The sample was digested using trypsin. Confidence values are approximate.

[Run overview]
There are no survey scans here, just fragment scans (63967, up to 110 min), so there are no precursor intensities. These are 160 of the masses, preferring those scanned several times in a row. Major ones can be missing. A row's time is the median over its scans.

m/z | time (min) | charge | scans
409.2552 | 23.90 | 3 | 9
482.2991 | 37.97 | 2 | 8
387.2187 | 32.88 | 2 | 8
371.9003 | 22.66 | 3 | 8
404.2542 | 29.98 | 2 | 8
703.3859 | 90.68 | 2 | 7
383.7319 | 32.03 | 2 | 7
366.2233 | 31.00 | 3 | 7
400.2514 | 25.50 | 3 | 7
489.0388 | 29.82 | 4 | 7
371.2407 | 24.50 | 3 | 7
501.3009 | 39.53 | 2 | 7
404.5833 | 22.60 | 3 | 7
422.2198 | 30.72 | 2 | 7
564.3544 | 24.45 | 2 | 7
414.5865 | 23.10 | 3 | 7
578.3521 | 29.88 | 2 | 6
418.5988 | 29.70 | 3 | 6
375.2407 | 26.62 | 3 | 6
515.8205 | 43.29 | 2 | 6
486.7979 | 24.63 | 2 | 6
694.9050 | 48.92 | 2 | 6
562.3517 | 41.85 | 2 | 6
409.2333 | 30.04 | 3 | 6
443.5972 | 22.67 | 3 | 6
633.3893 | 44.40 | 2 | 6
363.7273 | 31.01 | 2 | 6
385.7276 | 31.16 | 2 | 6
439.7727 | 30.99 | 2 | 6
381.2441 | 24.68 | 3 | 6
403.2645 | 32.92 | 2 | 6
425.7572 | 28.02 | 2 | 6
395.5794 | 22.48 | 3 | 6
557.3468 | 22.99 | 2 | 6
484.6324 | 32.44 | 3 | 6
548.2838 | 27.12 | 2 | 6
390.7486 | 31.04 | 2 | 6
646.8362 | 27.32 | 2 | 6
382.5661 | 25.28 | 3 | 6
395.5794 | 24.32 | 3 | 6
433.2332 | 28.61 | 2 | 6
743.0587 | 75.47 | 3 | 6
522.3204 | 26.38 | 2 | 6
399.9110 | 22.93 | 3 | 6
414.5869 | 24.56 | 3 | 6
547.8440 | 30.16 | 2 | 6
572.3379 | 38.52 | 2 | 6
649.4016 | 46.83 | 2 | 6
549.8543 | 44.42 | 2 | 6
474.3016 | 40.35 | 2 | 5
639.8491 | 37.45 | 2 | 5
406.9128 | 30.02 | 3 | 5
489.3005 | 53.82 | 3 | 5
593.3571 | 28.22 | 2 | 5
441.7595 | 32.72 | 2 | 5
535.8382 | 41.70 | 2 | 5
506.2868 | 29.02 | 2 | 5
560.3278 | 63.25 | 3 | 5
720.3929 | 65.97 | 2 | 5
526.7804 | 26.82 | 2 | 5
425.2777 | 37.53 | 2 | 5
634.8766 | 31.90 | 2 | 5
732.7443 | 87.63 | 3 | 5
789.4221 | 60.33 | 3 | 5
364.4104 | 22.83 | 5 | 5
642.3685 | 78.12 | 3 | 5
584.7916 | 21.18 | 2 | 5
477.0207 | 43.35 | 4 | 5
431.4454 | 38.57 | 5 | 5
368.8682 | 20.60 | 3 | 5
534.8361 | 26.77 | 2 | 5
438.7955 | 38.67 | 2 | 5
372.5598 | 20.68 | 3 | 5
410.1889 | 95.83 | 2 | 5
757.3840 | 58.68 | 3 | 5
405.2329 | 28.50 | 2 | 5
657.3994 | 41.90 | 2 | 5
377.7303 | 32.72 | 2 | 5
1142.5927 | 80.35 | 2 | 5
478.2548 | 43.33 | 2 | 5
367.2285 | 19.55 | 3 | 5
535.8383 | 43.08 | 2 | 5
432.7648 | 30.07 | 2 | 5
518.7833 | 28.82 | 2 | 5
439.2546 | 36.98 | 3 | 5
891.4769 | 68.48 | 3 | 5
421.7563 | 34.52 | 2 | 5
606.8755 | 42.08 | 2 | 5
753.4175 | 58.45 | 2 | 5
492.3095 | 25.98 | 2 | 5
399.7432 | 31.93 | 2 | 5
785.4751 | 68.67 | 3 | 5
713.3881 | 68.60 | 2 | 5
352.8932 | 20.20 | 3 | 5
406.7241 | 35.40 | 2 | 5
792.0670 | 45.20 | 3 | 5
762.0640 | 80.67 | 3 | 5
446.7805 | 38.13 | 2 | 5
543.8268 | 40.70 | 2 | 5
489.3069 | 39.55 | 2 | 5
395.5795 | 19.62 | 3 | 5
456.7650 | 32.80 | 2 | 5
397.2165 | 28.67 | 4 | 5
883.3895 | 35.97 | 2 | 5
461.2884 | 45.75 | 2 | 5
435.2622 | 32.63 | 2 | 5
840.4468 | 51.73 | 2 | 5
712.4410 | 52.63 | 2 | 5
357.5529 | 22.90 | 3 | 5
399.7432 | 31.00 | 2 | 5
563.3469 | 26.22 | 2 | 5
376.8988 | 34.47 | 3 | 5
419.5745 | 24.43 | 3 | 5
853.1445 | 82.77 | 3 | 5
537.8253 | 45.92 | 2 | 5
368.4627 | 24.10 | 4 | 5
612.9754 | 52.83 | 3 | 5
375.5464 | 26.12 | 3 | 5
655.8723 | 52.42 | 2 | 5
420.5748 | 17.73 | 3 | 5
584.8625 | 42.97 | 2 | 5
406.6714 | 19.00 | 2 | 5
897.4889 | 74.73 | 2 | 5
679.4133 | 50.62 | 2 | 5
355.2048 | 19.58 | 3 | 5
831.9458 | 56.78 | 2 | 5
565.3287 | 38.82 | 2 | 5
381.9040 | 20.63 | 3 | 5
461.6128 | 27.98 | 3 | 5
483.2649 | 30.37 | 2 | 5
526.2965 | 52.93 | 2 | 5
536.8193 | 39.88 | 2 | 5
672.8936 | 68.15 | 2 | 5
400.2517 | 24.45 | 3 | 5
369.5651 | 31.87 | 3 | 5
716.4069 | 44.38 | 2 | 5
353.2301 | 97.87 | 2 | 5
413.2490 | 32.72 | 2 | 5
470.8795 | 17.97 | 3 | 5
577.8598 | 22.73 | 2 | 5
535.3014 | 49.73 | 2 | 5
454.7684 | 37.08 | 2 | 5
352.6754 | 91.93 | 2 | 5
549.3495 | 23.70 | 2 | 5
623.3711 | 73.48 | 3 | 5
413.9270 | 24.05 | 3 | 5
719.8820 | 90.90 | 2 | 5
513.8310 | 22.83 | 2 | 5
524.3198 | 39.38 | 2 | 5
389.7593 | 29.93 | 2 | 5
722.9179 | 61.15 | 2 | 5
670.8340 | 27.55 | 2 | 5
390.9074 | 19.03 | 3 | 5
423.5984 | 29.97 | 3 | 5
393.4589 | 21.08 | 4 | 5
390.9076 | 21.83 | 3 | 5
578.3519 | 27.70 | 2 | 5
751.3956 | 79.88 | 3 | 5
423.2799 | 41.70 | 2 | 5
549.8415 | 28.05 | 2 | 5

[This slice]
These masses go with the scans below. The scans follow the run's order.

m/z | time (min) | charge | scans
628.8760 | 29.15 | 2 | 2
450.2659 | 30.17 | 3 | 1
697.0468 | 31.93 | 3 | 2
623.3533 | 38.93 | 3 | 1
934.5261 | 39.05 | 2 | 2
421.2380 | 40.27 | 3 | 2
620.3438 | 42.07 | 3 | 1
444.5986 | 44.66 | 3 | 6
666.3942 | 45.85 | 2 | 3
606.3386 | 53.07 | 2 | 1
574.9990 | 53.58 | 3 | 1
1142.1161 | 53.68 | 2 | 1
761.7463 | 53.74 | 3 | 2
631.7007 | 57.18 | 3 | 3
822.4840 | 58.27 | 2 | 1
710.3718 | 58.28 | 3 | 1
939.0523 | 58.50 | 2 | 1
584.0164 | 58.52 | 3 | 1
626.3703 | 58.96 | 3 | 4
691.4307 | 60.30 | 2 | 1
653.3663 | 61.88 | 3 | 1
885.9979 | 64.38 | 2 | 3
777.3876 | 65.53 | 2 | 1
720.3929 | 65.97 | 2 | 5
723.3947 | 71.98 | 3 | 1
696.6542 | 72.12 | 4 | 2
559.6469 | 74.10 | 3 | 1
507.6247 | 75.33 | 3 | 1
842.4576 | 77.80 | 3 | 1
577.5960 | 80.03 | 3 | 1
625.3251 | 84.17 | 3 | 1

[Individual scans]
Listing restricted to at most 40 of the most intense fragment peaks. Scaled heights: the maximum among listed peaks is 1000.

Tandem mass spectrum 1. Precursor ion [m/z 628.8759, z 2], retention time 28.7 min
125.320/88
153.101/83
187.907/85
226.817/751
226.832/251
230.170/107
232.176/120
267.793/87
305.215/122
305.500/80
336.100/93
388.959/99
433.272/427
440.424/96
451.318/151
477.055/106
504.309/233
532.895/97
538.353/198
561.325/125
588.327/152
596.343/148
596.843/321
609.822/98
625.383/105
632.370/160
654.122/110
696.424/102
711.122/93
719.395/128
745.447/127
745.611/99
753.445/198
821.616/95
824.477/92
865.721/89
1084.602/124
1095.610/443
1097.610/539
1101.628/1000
Shortlist: {"[TMTpro]-QAGASSK[TMTpro]": "99%"}
Fragment assignments: 305.22 (whole tag) | 433.27 (b1) | 451.32 (y1) | 504.31 (b2) | 538.35 (y2) | 561.33 (b3) | 625.38 (y3) | 632.37 (b4) | 696.42 (y4) | 719.40 (b5) | 753.45 (y5) | 824.48 (y6)

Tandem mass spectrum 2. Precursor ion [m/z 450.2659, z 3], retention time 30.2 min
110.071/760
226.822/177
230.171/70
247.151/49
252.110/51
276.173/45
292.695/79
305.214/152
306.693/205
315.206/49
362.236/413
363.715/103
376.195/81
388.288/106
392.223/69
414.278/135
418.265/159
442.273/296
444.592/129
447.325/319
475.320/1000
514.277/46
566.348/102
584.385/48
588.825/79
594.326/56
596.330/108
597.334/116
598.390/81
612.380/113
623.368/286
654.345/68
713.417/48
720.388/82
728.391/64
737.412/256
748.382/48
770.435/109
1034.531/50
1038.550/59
Shortlist: {"[TMTpro]-GIHNGDK[TMTpro]": "99%"}
Fragment assignments: 110.07 (Imm-H) | 252.11 (int. HN) | 305.21 (whole tag) | 306.69 (b3^2) | 362.24 (b1) | 363.72 (b4^2) | 392.22 (b5^2) | 444.59 (parent-NH3^3) | 447.33 (a2) | 475.32 (b2) | 566.35 (y2) | 584.39 (a3) | 612.38 (b3) | 623.37 (y3) | 720.39 (y4-NH3) | 737.41 (y4)

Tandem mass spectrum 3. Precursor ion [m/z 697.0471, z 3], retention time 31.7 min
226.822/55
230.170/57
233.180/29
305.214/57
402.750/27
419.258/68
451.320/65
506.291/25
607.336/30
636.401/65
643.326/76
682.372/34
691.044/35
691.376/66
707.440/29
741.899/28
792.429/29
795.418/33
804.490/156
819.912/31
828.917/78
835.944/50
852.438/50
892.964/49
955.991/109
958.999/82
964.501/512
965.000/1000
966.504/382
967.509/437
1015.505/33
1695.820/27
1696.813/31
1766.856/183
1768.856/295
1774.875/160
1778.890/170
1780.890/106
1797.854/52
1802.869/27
Shortlist: {"[TMTpro]-NSTSTGYNRPAGQK[TMTpro]": "99%"}
Fragment assignments: 305.21 (whole tag) | 402.75 (y5^2) | 419.26 (b1) | 451.32 (y1) | 506.29 (b2) | 607.34 (b3) | 636.40 (y3) | 643.33 (b9^2) | 691.04 (parent-H2O^3) | 691.38 (parent-NH3^3) | 707.44 (y4) | 741.90 (y11^2) | 792.43 (y12^2) | 795.42 (b5) | 804.49 (y5) | 819.91 (b13^2) | 835.94 (y13^2) | 852.44 (b6) | 1015.51 (b7)

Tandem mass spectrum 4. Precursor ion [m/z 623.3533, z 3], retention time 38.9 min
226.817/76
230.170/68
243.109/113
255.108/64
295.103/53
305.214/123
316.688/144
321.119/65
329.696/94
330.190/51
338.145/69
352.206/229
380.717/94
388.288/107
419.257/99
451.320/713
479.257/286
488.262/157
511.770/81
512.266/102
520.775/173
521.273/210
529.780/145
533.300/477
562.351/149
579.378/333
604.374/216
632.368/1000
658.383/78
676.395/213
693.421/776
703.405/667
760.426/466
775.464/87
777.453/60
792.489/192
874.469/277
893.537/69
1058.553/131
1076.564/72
Shortlist: {"[TMTpro]-NGGVAGNTTVNQK[TMTpro]": "99%"}
Fragment assignments: 243.11 (int. NQ) | 305.21 (whole tag) | 419.26 (b1) | 451.32 (y1) | 533.30 (b3) | 562.35 (y2-NH3) | 579.38 (y2) | 604.37 (a4) | 632.37 (b4) | 676.40 (y3-NH3) | 693.42 (y3) | 703.41 (b5) | 760.43 (b6) | 775.46 (y4-NH3) | 792.49 (y4) | 874.47 (b7) | 893.54 (y5) | 1058.55 (b9-H2O) | 1076.56 (b9)

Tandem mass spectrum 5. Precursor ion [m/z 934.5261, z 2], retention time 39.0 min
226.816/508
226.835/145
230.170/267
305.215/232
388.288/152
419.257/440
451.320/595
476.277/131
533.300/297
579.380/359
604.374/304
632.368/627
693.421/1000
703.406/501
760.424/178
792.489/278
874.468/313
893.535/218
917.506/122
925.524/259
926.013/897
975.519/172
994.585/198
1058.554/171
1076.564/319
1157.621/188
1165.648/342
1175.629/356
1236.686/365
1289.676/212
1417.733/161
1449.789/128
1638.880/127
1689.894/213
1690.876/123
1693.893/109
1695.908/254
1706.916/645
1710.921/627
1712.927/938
Same neutral mass as scan 4, in a different charge state and at about the same time. The peaks in common include scan 4's b6, b7, b9, y1, y2, y3, y4 and y5.
Shortlist: {"[TMTpro]-NGGVAGNTTVNQK[TMTpro]": "99%"}
Fragment assignments: 305.22 (whole tag) | 419.26 (b1) | 451.32 (y1) | 476.28 (b2) | 533.30 (b3) | 579.38 (y2) | 604.37 (a4) | 632.37 (b4) | 693.42 (y3) | 703.41 (b5) | 760.42 (b6) | 792.49 (y4) | 874.47 (b7) | 893.54 (y5) | 925.52 (parent-H2O^2) | 926.01 (parent-NH3^2) | 975.52 (b8) | 994.59 (y6) | 1058.55 (b9-H2O) | 1076.56 (b9) | 1157.62 (b10-H2O) | 1165.65 (y8) | 1175.63 (b10) | 1236.69 (y9) | 1289.68 (b11) | 1417.73 (b12) | 1449.79 (y12)

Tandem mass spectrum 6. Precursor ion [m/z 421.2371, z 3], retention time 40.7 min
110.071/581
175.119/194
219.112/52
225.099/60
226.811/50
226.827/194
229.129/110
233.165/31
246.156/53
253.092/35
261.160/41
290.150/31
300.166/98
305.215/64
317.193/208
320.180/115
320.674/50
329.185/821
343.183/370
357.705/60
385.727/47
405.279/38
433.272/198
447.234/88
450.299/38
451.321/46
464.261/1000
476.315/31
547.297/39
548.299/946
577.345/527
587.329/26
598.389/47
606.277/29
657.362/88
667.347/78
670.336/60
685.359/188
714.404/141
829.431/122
Shortlist: {"[TMTpro]-QDHIFAAR": "99%"}
Fragment assignments: 110.07 (Imm-H) | 175.12 (y1) | 219.11 (int. FA) | 225.10 (int. DH-CO) | 229.13 (y2-NH3) | 233.17 (int. IF-CO) | 246.16 (y2) | 253.09 (int. DH) | 261.16 (int. IF) | 290.15 (int. FAA) | 300.17 (y3-NH3) | 305.22 (whole tag) | 317.19 (y3) | 343.18 (b3^2) | 357.71 (y6^2) | 405.28 (a1) | 433.27 (b1) | 447.23 (y4-NH3) | 464.26 (y4) | 548.30 (b2) | 577.35 (y5) | 657.36 (a3) | 667.35 (b3-H2O) | 685.36 (b3) | 714.40 (y6) | 829.43 (y7)

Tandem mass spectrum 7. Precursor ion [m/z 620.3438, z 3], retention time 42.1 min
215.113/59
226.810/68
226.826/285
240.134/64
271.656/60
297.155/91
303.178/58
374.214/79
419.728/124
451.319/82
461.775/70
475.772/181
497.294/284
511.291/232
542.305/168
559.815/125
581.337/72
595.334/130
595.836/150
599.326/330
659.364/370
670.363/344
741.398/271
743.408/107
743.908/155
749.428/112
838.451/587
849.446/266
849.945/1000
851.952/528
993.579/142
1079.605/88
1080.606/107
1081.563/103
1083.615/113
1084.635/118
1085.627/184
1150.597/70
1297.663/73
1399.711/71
Shortlist: {"[TMTpro]-RTFGPSAPAAGPAAAGR": "99%"}
Fragment assignments: 215.11 (y2-NH3) | 240.13 (int. APA) | 271.66 (y6^2) | 297.16 (int. PAAG) | 303.18 (y3) | 374.21 (y4) | 419.73 (y10^2) | 475.77 (b6^2) | 511.29 (b7^2) | 542.31 (y6) | 559.82 (b8^2) | 595.33 (b9^2) | 595.84 (b9^2 isotope) | 599.33 (y7) | 659.36 (b11^2) | 670.36 (y8) | 741.40 (y9) | 743.41 (b13^2) | 743.91 (b13^2 isotope) | 749.43 (b4-NH3) | 838.45 (y10) | 1150.60 (y14) | 1297.66 (y15)

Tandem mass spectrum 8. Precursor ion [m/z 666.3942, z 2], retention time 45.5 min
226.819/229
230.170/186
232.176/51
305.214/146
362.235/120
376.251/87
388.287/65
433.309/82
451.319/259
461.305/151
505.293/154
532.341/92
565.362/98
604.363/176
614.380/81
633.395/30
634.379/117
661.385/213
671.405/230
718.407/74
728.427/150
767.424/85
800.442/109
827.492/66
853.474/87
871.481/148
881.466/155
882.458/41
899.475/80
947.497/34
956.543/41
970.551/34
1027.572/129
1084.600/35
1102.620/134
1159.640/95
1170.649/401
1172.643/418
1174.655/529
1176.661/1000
Shortlist: {"[TMTpro]-GVAEGYK[TMTpro]": "99%"}
Fragment assignments: 305.21 (whole tag) | 362.24 (b1) | 433.31 (a2) | 451.32 (y1) | 461.31 (b2) | 532.34 (b3) | 614.38 (y2) | 661.39 (b4) | 671.41 (y3) | 718.41 (b5) | 800.44 (y4) | 853.47 (y5-H2O) | 871.48 (y5) | 881.47 (b6) | 970.55 (y6)

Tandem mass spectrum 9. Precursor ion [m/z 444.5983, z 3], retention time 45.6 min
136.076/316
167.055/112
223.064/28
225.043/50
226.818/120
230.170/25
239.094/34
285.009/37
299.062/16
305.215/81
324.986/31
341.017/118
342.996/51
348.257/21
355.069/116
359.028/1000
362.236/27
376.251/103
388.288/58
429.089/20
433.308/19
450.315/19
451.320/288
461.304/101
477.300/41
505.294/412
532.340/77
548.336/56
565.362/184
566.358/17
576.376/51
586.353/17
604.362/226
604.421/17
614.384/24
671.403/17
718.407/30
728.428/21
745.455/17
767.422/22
Same neutral mass as scan 8, at another charge and at about the same time. Shared peaks include that scan's b1, b2, b3, b5, y1, y2 and y3.
Shortlist: {"[TMTpro]-GVAEGYK[TMTpro]": "99%"}
Fragment assignments: 136.08 (Imm-Y) | 305.22 (whole tag) | 362.24 (b1) | 433.31 (a2) | 451.32 (y1) | 461.30 (b2) | 532.34 (b3) | 614.38 (y2) | 671.40 (y3) | 718.41 (b5)

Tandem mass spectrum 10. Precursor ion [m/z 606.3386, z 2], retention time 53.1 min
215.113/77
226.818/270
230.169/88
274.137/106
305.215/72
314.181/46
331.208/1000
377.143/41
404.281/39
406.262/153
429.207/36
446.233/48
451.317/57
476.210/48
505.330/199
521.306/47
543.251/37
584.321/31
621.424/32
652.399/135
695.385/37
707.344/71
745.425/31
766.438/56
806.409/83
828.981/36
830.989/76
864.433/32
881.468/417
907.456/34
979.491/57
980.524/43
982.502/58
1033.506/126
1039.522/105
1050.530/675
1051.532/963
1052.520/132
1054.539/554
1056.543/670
Shortlist: {"[TMTpro]-TVFNDVGR": "99%"}
Fragment assignments: 215.11 (y2-NH3) | 305.22 (whole tag) | 314.18 (y3-NH3) | 331.21 (y3) | 377.14 (int. FND) | 406.26 (b1) | 429.21 (y4-NH3) | 446.23 (y4) | 476.21 (int. VFND) | 505.33 (b2) | 543.25 (y5-NH3) | 652.40 (b3) | 707.34 (y6) | 766.44 (b4) | 806.41 (y7) | 864.43 (b5-NH3) | 881.47 (b5) | 980.52 (b6)

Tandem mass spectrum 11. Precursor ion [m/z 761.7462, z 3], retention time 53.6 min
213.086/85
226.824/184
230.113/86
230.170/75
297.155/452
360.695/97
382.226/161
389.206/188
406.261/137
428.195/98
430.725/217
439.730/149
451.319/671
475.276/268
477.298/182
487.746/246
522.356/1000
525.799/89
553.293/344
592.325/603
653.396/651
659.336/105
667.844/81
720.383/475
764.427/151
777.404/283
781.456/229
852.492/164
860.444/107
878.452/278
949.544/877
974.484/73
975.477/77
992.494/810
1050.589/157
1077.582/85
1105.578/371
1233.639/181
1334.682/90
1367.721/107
Shortlist: {"[TMTpro]-TADQGTNIQTPAQMAK[TMTpro]": "99%"}
Fragment assignments: 230.11 (int. QT) | 297.16 (int. PAQ) | 406.26 (b1) | 428.20 (int. PAQM) | 451.32 (y1) | 475.28 (y6^2) | 477.30 (b2) | 522.36 (y2) | 525.80 (y7^2) | 592.33 (b3) | 653.40 (y3) | 720.38 (b4) | 764.43 (y4-NH3) | 777.40 (b5) | 781.46 (y4) | 852.49 (y5) | 860.44 (b6-H2O) | 878.45 (b6) | 949.54 (y6) | 974.48 (b7-H2O) | 975.48 (b7-NH3) | 992.49 (b7) | 1050.59 (y7) | 1077.58 (a8) | 1105.58 (b8) | 1233.64 (b9) | 1334.68 (b10)

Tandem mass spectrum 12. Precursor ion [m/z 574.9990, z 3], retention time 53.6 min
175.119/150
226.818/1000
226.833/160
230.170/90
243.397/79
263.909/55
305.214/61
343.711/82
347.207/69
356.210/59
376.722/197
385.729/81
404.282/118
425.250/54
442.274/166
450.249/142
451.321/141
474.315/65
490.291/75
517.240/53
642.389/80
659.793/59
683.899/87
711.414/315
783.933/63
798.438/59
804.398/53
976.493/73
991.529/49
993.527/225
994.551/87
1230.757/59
Shortlist: {"[TMTpro]-HLSQEIPATPGIR": "90%"}
Fragment assignments: 175.12 (y1) | 305.21 (whole tag) | 347.21 (y7-H2O^2) | 356.21 (y7^2) | 376.72 (b4-H2O^2) | 385.73 (b4^2) | 425.25 (y4-NH3) | 442.27 (b1) | 450.25 (b5^2) | 642.39 (b3) | 711.41 (y7)

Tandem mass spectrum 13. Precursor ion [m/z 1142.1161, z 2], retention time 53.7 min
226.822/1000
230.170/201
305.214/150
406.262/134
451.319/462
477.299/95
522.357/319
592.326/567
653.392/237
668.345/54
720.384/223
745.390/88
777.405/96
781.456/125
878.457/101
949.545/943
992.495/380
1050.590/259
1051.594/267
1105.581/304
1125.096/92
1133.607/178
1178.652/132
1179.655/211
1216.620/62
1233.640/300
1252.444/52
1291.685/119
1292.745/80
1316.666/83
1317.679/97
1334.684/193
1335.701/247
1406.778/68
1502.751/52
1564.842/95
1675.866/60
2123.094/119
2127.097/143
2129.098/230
Same neutral mass as scan 11, at another charge and at about the same time. Shared peaks include that scan's b9, b10, y1, y2, y3, y4, y6 and y7.
Shortlist: {"[TMTpro]-TADQGTNIQTPAQMAK[TMTpro]": "99%"}
Fragment assignments: 305.21 (whole tag) | 406.26 (b1) | 451.32 (y1) | 477.30 (b2) | 522.36 (y2) | 592.33 (b3) | 653.39 (y3) | 720.38 (b4) | 777.41 (b5) | 781.46 (y4) | 878.46 (b6) | 949.55 (y6) | 992.50 (b7) | 1050.59 (y7) | 1051.59 (y7 isotope) | 1105.58 (b8) | 1133.61 (parent-NH3^2) | 1178.65 (y8) | 1216.62 (b9-NH3) | 1233.64 (b9) | 1316.67 (b10-H2O) | 1317.68 (b10-H2O isotope) | 1334.68 (b10)

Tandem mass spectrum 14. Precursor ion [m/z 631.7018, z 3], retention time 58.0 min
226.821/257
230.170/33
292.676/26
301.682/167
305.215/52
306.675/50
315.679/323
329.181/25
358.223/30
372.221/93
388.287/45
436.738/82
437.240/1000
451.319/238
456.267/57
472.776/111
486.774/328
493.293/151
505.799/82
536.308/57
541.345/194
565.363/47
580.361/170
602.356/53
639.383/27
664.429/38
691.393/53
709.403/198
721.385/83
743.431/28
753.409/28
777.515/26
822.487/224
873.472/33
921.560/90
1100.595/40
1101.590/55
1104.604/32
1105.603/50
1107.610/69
Shortlist: not identified

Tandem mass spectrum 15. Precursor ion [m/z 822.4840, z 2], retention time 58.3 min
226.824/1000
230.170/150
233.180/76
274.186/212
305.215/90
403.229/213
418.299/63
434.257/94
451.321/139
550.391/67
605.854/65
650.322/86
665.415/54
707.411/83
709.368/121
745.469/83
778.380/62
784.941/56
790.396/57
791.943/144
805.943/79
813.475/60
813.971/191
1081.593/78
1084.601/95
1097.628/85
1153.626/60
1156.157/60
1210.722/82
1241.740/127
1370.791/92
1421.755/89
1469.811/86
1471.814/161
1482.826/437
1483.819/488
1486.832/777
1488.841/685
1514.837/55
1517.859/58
Shortlist: {"[TMTpro]-ELFK[TMTpro]DEVR": "90%"}
Fragment assignments: 274.19 (y2) | 305.22 (whole tag) | 403.23 (y3) | 434.26 (b1) | 605.85 (y7^2) | 813.48 (parent-H2O^2) | 813.97 (parent-NH3^2) | 1097.63 (y6) | 1210.72 (y7) | 1241.74 (b5) | 1370.79 (b6)

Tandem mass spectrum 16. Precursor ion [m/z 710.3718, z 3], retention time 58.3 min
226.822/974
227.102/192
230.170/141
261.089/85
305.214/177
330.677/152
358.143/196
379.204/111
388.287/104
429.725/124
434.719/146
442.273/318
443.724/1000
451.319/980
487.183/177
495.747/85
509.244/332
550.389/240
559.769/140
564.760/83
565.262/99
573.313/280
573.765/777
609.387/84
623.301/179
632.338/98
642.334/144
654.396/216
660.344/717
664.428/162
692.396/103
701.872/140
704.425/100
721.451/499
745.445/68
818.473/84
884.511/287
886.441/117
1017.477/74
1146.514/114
Shortlist: {"[TMTpro]-HMSPEMEVYGNVK[TMTpro]": "99%"}
Fragment assignments: 227.10 (int. PE) | 261.09 (int. EM) | 305.21 (whole tag) | 330.68 (b3^2) | 358.14 (int. PEM) | 379.20 (b4^2) | 434.72 (b5-H2O^2) | 442.27 (b1) | 443.72 (b5^2) | 451.32 (y1) | 487.18 (int. PEME) | 509.24 (b6^2) | 550.39 (y2) | 564.76 (b7-H2O^2) | 565.26 (b7-H2O^2 isotope) | 573.31 (b2) | 573.77 (b7^2) | 623.30 (b8^2) | 642.33 (b3-H2O) | 660.34 (b3) | 664.43 (y3) | 704.43 (y4-NH3) | 721.45 (y4) | 884.51 (y5) | 886.44 (b5) | 1017.48 (b6) | 1146.51 (b7)

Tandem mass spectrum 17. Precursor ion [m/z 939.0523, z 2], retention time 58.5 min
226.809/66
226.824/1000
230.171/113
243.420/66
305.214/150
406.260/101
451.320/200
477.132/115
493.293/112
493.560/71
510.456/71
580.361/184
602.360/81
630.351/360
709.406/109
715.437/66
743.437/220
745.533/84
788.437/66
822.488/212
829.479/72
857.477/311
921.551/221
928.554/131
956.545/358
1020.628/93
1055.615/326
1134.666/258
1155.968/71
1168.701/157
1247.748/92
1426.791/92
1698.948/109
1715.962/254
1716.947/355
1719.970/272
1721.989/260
Shortlist: {"[TMTpro]-TSHINVVLEEK[TMTpro]": "99%"}
Fragment assignments: 305.21 (whole tag) | 406.26 (b1) | 451.32 (y1) | 493.29 (b2) | 580.36 (y2) | 602.36 (a3) | 630.35 (b3) | 709.41 (y3) | 715.44 (a4) | 743.44 (b4) | 822.49 (y4) | 829.48 (a5) | 857.48 (b5) | 921.55 (y5) | 928.55 (a6) | 956.55 (b6) | 1020.63 (y6) | 1055.62 (b7) | 1134.67 (y7) | 1168.70 (b8) | 1247.75 (y8) | 1426.79 (b10)

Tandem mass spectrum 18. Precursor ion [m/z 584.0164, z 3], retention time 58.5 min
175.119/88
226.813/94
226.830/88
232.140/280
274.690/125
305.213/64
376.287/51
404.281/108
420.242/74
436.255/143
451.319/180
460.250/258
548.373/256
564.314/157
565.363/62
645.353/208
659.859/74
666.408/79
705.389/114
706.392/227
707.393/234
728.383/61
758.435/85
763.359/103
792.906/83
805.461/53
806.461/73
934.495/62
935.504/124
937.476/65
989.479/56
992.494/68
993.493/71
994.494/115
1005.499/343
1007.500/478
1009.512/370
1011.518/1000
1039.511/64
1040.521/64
Shortlist: {"[TMTpro]-DPQLQVVTNK[TMTpro]": "90%"}
Fragment assignments: 305.21 (whole tag) | 420.24 (b1) | 451.32 (y1) | 565.36 (y2) | 645.35 (b3) | 666.41 (y3) | 758.44 (b4)

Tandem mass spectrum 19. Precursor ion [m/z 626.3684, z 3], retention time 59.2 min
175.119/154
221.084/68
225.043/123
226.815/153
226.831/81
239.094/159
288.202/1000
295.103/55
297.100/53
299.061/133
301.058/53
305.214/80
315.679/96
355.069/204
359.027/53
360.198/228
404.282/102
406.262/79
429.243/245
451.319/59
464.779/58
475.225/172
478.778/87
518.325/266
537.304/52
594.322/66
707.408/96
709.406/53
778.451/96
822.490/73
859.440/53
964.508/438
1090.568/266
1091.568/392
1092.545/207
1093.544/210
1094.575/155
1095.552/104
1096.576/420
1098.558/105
The same neutral mass as scan 17, in a different charge state. Shared peaks include that scan's b1, y1, y3 and y4.
Shortlist: {"[TMTpro]-TSHINVVLEEK[TMTpro]": "90%"}
Fragment assignments: 305.21 (whole tag) | 315.68 (b3^2) | 406.26 (b1) | 429.24 (b5^2) | 451.32 (y1) | 478.78 (b6^2) | 709.41 (y3) | 822.49 (y4)

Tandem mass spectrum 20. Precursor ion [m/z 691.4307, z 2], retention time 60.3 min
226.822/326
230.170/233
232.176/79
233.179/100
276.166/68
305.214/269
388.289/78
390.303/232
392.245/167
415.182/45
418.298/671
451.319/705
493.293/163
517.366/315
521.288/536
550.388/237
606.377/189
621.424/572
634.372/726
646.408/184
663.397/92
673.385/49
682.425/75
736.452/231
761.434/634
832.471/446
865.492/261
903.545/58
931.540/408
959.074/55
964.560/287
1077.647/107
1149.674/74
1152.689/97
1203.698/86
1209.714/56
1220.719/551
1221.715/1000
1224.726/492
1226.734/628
Shortlist: {"[TMTpro]-LVEDAVK[TMTpro]": "99%"}
Fragment assignments: 305.21 (whole tag) | 390.30 (a1) | 415.18 (int. VEDA) | 418.30 (b1) | 451.32 (y1) | 517.37 (b2) | 550.39 (y2) | 621.42 (y3) | 646.41 (b3) | 682.43 (parent-H2O^2) | 736.45 (y4) | 761.43 (b4) | 832.47 (b5) | 865.49 (y5) | 903.55 (a6) | 931.54 (b6) | 964.56 (y6)

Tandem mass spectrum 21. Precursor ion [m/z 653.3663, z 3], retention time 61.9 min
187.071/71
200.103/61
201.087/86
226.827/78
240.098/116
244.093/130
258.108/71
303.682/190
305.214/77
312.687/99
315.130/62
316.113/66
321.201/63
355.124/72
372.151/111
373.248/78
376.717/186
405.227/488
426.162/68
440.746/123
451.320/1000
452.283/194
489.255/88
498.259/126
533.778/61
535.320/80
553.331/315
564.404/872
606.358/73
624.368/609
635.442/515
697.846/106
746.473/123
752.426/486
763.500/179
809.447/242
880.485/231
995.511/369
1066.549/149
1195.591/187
Shortlist: {"[TMTpro]-FTAQGADAEQALK[TMTpro]": "99%"}
Fragment assignments: 187.07 (int. AD) | 200.10 (int. AQ) | 201.09 (int. AE) | 240.10 (int. EQ-H2O) | 244.09 (int. GAD) | 258.11 (int. EQ) | 305.21 (whole tag) | 315.13 (int. GADA) | 316.11 (int. DAE) | 372.15 (int. QGAD) | 451.32 (y1) | 452.28 (b1) | 535.32 (b2-H2O) | 553.33 (b2) | 564.40 (y2) | 606.36 (b3-H2O) | 624.37 (b3) | 635.44 (y3) | 746.47 (y4-NH3) | 752.43 (b4) | 763.50 (y4) | 809.45 (b5) | 880.49 (b6) | 995.51 (b7) | 1066.55 (b8) | 1195.59 (b9)

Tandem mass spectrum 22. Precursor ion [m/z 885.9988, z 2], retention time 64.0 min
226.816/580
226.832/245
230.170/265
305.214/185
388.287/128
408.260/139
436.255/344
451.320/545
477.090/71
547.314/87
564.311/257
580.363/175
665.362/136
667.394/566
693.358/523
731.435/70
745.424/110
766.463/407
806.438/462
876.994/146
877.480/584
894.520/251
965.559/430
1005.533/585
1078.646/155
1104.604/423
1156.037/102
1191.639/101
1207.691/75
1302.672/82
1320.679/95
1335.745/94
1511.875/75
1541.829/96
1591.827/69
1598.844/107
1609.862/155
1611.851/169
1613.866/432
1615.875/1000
Shortlist: {"[TMTpro]-MQELAQVSQ[Deamidated]K[TMTpro]": "99%"}
Fragment assignments: 305.21 (whole tag) | 408.26 (a1) | 436.26 (b1) | 451.32 (y1) | 564.31 (b2) | 580.36 (y2) | 665.36 (a3) | 667.39 (y3) | 693.36 (b3) | 766.46 (y4) | 806.44 (b4) | 876.99 (parent-H2O^2) | 877.48 (b5) | 894.52 (y5) | 965.56 (y6) | 1005.53 (b6) | 1078.65 (y7) | 1104.60 (b7) | 1191.64 (b8) | 1207.69 (y8) | 1302.67 (b9-H2O) | 1320.68 (b9) | 1335.75 (y9)

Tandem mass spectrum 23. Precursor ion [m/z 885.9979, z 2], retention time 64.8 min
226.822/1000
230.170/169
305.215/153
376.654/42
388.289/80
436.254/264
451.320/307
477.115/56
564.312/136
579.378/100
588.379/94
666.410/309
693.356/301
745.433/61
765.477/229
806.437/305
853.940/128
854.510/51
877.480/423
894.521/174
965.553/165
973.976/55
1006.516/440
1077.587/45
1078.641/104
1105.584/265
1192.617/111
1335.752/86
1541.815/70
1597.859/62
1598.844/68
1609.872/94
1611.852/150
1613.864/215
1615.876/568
The same precursor as scan 22. A modification may sit on another residue here, which would move the fragments between the two sites. Recurring here: that scan's b3, b4, b5, y1, y5, y6, y7 and y9.
Shortlist: {"[TMTpro]-MQELAQ[Deamidated]VSQK[TMTpro]": "99%"}
Fragment assignments: 305.22 (whole tag) | 436.25 (b1) | 451.32 (y1) | 564.31 (b2) | 579.38 (y2) | 666.41 (y3) | 693.36 (b3) | 765.48 (y4) | 806.44 (b4) | 877.48 (b5) | 894.52 (y5) | 965.55 (y6) | 1006.52 (b6) | 1077.59 (a7) | 1078.64 (y7) | 1105.58 (b7) | 1192.62 (b8) | 1335.75 (y9)

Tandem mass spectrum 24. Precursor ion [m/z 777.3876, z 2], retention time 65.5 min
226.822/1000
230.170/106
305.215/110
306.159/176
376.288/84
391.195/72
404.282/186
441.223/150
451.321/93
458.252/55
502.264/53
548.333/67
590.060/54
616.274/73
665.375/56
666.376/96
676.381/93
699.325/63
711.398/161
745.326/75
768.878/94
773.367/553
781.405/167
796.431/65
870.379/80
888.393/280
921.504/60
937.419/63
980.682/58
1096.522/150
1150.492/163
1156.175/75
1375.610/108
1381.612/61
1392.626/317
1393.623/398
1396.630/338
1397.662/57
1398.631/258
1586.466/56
Shortlist: {"[TMTpro]-VFDDGNGSPWR": "75%"}
Fragment assignments: 305.22 (whole tag) | 376.29 (a1) | 404.28 (b1) | 441.22 (y3-NH3) | 458.25 (y3) | 666.38 (b3) | 699.33 (y6-NH3) | 768.88 (parent-NH3^2) | 773.37 (y7) | 781.41 (b4) | 870.38 (y8-H2O) | 888.39 (y8) | 1096.52 (b8) | 1150.49 (y10)

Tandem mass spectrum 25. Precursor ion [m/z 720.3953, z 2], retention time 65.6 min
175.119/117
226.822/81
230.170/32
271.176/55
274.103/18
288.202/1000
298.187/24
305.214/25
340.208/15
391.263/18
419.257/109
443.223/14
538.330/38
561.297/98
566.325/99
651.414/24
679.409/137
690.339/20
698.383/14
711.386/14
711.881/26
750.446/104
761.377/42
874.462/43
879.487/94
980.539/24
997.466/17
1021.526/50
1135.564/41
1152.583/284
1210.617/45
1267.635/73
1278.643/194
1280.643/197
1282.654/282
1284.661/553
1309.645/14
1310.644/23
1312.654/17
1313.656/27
Shortlist: {"[TMTpro]-NFLAETGDIR": "99%"}
Fragment assignments: 175.12 (y1) | 271.18 (y2-NH3) | 274.10 (int. TGD) | 288.20 (y2) | 305.21 (whole tag) | 391.26 (a1) | 419.26 (b1) | 443.22 (y4-NH3) | 538.33 (a2) | 561.30 (y5) | 566.33 (b2) | 651.41 (a3) | 679.41 (b3) | 690.34 (y6) | 711.39 (parent-H2O^2) | 711.88 (parent-NH3^2) | 750.45 (b4) | 761.38 (y7) | 874.46 (y8) | 879.49 (b5) | 980.54 (b6) | 1021.53 (y9) | 1135.56 (b8-NH3) | 1152.58 (b8)

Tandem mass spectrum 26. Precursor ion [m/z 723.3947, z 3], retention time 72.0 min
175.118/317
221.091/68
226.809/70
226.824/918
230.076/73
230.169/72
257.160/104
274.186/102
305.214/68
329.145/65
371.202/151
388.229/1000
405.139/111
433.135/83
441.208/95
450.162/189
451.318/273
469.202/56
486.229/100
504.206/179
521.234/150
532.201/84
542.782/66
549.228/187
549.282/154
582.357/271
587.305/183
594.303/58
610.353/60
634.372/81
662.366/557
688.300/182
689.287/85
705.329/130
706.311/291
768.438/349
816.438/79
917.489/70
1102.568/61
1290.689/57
Shortlist: {"[TMTpro]-EDLPGTGQAQVWMK[TMTpro]": "98%"}
Fragment assignments: 305.21 (whole tag) | 441.21 (int. PGTGQ) | 451.32 (y1) | 549.28 (b2) | 582.36 (y2) | 634.37 (a3) | 662.37 (b3) | 768.44 (y3) | 816.44 (b5) | 917.49 (b6) | 1102.57 (b8)

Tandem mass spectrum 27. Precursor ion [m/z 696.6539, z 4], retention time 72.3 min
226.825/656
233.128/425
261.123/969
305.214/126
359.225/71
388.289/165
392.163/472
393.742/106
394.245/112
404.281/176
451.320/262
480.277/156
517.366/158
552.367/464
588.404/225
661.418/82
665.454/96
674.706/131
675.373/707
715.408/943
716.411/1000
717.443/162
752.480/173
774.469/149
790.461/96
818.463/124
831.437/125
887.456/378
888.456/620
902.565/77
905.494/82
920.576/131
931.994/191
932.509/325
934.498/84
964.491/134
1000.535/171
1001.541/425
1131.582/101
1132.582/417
Shortlist: {"[TMTpro]-VLAEGNADEK[TMTpro]LDPASLTK[TMTpro]": "99%"}
Fragment assignments: 305.21 (whole tag) | 404.28 (b1) | 451.32 (y1) | 517.37 (b2) | 552.37 (y2) | 588.40 (b3) | 661.42 (int. K[TMTpro]LD) | 665.45 (y3) | 717.44 (b4) | 752.48 (y4) | 774.47 (b5) | 790.46 (int. DEK[TMTpro]L) | 818.46 (b10^2) | 902.57 (y6-H2O) | 920.58 (y6) | 932.51 (b12^2)

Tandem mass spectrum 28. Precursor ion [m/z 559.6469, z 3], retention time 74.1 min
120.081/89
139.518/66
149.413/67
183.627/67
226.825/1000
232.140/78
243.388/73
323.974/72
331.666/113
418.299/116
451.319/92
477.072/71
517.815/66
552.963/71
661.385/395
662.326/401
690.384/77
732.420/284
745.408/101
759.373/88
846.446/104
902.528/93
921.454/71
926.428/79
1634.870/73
Shortlist: {"[TMTpro]-IGADAVALPENFR": "99%"}
Fragment assignments: 120.08 (Imm-F) | 331.67 (y5^2) | 418.30 (b1) | 661.39 (b4) | 662.33 (y5) | 732.42 (b5) | 846.45 (y7) | 902.53 (b7)

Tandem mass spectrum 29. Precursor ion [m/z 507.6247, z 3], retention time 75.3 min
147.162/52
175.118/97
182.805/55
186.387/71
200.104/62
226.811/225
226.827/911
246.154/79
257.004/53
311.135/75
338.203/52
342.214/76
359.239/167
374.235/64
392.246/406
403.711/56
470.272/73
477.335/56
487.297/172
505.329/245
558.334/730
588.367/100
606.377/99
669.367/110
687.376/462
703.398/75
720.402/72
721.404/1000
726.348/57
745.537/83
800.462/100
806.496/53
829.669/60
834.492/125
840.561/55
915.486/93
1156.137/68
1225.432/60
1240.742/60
Shortlist: {"[TMTpro]-SLTDLEAQLAR": "99%"}
Fragment assignments: 175.12 (y1) | 200.10 (int. AQ) | 246.15 (y2) | 342.21 (y3-NH3) | 359.24 (y3) | 392.25 (b1) | 470.27 (y4-NH3) | 477.34 (a2) | 487.30 (y4) | 505.33 (b2) | 558.33 (y5) | 588.37 (b3-H2O) | 606.38 (b3) | 669.37 (y6-H2O) | 687.38 (y6) | 703.40 (b4-H2O) | 721.40 (b4) | 800.46 (y7) | 806.50 (a5) | 834.49 (b5) | 915.49 (y8)

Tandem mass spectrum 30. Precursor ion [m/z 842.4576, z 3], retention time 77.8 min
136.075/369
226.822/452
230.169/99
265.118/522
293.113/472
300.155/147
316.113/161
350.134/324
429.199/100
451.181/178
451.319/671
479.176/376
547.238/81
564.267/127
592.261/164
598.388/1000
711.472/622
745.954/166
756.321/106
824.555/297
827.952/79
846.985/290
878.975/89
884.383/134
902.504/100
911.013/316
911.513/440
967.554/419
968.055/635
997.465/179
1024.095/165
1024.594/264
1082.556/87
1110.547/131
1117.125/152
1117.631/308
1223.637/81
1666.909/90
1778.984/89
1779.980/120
Shortlist: {"YEGEIIQSDRPGENILLFK[TMTpro]": "99%"}
Fragment assignments: 136.08 (Imm-Y) | 265.12 (a2) | 293.11 (b2) | 300.16 (int. GEI) | 316.11 (int. EGE) | 350.13 (b3) | 429.20 (int. EGEI) | 451.18 (a4) | 451.32 (y1) | 479.18 (b4) | 564.27 (a5) | 592.26 (b5) | 598.39 (y2) | 711.47 (y3) | 745.95 (y10^2) | 824.56 (y4) | 846.99 (y12^2) | 902.50 (y13-NH3^2) | 911.01 (y13^2) | 911.51 (y13^2 isotope) | 967.55 (y14^2) | 968.06 (y14^2 isotope) | 1024.10 (y15^2) | 1024.59 (y15^2 isotope) | 1117.13 (y17^2) | 1117.63 (y17^2 isotope)

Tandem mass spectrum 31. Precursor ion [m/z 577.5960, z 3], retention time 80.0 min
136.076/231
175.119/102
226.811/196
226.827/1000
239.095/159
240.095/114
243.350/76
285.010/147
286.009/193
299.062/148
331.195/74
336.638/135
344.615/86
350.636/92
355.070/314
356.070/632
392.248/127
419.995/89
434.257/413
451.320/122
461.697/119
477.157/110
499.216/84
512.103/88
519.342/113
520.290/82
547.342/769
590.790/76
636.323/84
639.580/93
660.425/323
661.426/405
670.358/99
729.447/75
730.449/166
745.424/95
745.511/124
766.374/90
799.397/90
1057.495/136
Shortlist: no reliable match

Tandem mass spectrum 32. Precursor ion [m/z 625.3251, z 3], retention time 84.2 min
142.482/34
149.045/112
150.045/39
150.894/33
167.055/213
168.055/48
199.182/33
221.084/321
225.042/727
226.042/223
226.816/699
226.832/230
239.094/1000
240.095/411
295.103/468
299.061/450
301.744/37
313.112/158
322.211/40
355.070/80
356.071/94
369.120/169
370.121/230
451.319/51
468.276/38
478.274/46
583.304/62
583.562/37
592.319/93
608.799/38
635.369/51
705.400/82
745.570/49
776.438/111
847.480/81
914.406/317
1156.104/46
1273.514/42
Shortlist: {"[TMTpro]-YDTDDLAALNVFGR": "90%"}
Fragment assignments: 468.28 (b1) | 478.27 (y4) | 583.30 (b2) | 592.32 (y5) | 705.40 (y6) | 776.44 (y7) | 847.48 (y8) | 914.41 (b5)

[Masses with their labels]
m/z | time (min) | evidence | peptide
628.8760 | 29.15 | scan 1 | [TMTpro]-QAGASSK[TMTpro]
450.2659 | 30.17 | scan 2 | [TMTpro]-GIHNGDK[TMTpro]
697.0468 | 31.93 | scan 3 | [TMTpro]-NSTSTGYNRPAGQK[TMTpro]
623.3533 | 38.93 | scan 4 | [TMTpro]-NGGVAGNTTVNQK[TMTpro]
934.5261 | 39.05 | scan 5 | [TMTpro]-NGGVAGNTTVNQK[TMTpro]
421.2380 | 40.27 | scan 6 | [TMTpro]-QDHIFAAR
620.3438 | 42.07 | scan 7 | [TMTpro]-RTFGPSAPAAGPAAAGR
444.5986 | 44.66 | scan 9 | [TMTpro]-GVAEGYK[TMTpro]
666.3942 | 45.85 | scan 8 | [TMTpro]-GVAEGYK[TMTpro]
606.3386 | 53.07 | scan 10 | [TMTpro]-TVFNDVGR
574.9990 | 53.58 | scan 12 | [TMTpro]-HLSQEIPATPGIR
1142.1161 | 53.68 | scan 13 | [TMTpro]-TADQGTNIQTPAQMAK[TMTpro]
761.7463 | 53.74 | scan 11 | [TMTpro]-TADQGTNIQTPAQMAK[TMTpro]
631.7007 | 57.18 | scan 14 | no label
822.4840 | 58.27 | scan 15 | [TMTpro]-ELFK[TMTpro]DEVR
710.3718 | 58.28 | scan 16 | [TMTpro]-HMSPEMEVYGNVK[TMTpro]
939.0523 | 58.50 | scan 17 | [TMTpro]-TSHINVVLEEK[TMTpro]
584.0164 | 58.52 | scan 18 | [TMTpro]-DPQLQVVTNK[TMTpro]
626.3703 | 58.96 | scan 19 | [TMTpro]-TSHINVVLEEK[TMTpro]
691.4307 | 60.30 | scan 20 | [TMTpro]-LVEDAVK[TMTpro]
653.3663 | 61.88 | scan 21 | [TMTpro]-FTAQGADAEQALK[TMTpro]
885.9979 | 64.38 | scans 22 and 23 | [TMTpro]-MQELAQVSQ[Deamidated]K[TMTpro]
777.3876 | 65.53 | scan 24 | [TMTpro]-VFDDGNGSPWR (uncertain)
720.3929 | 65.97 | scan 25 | [TMTpro]-NFLAETGDIR
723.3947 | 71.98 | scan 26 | [TMTpro]-EDLPGTGQAQVWMK[TMTpro]
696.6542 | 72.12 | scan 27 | [TMTpro]-VLAEGNADEK[TMTpro]LDPASLTK[TMTpro]
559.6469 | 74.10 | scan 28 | [TMTpro]-IGADAVALPENFR
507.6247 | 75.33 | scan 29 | [TMTpro]-SLTDLEAQLAR
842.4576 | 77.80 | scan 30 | YEGEIIQSDRPGENILLFK[TMTpro]
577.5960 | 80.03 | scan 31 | no label
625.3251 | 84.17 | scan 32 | [TMTpro]-YDTDDLAALNVFGR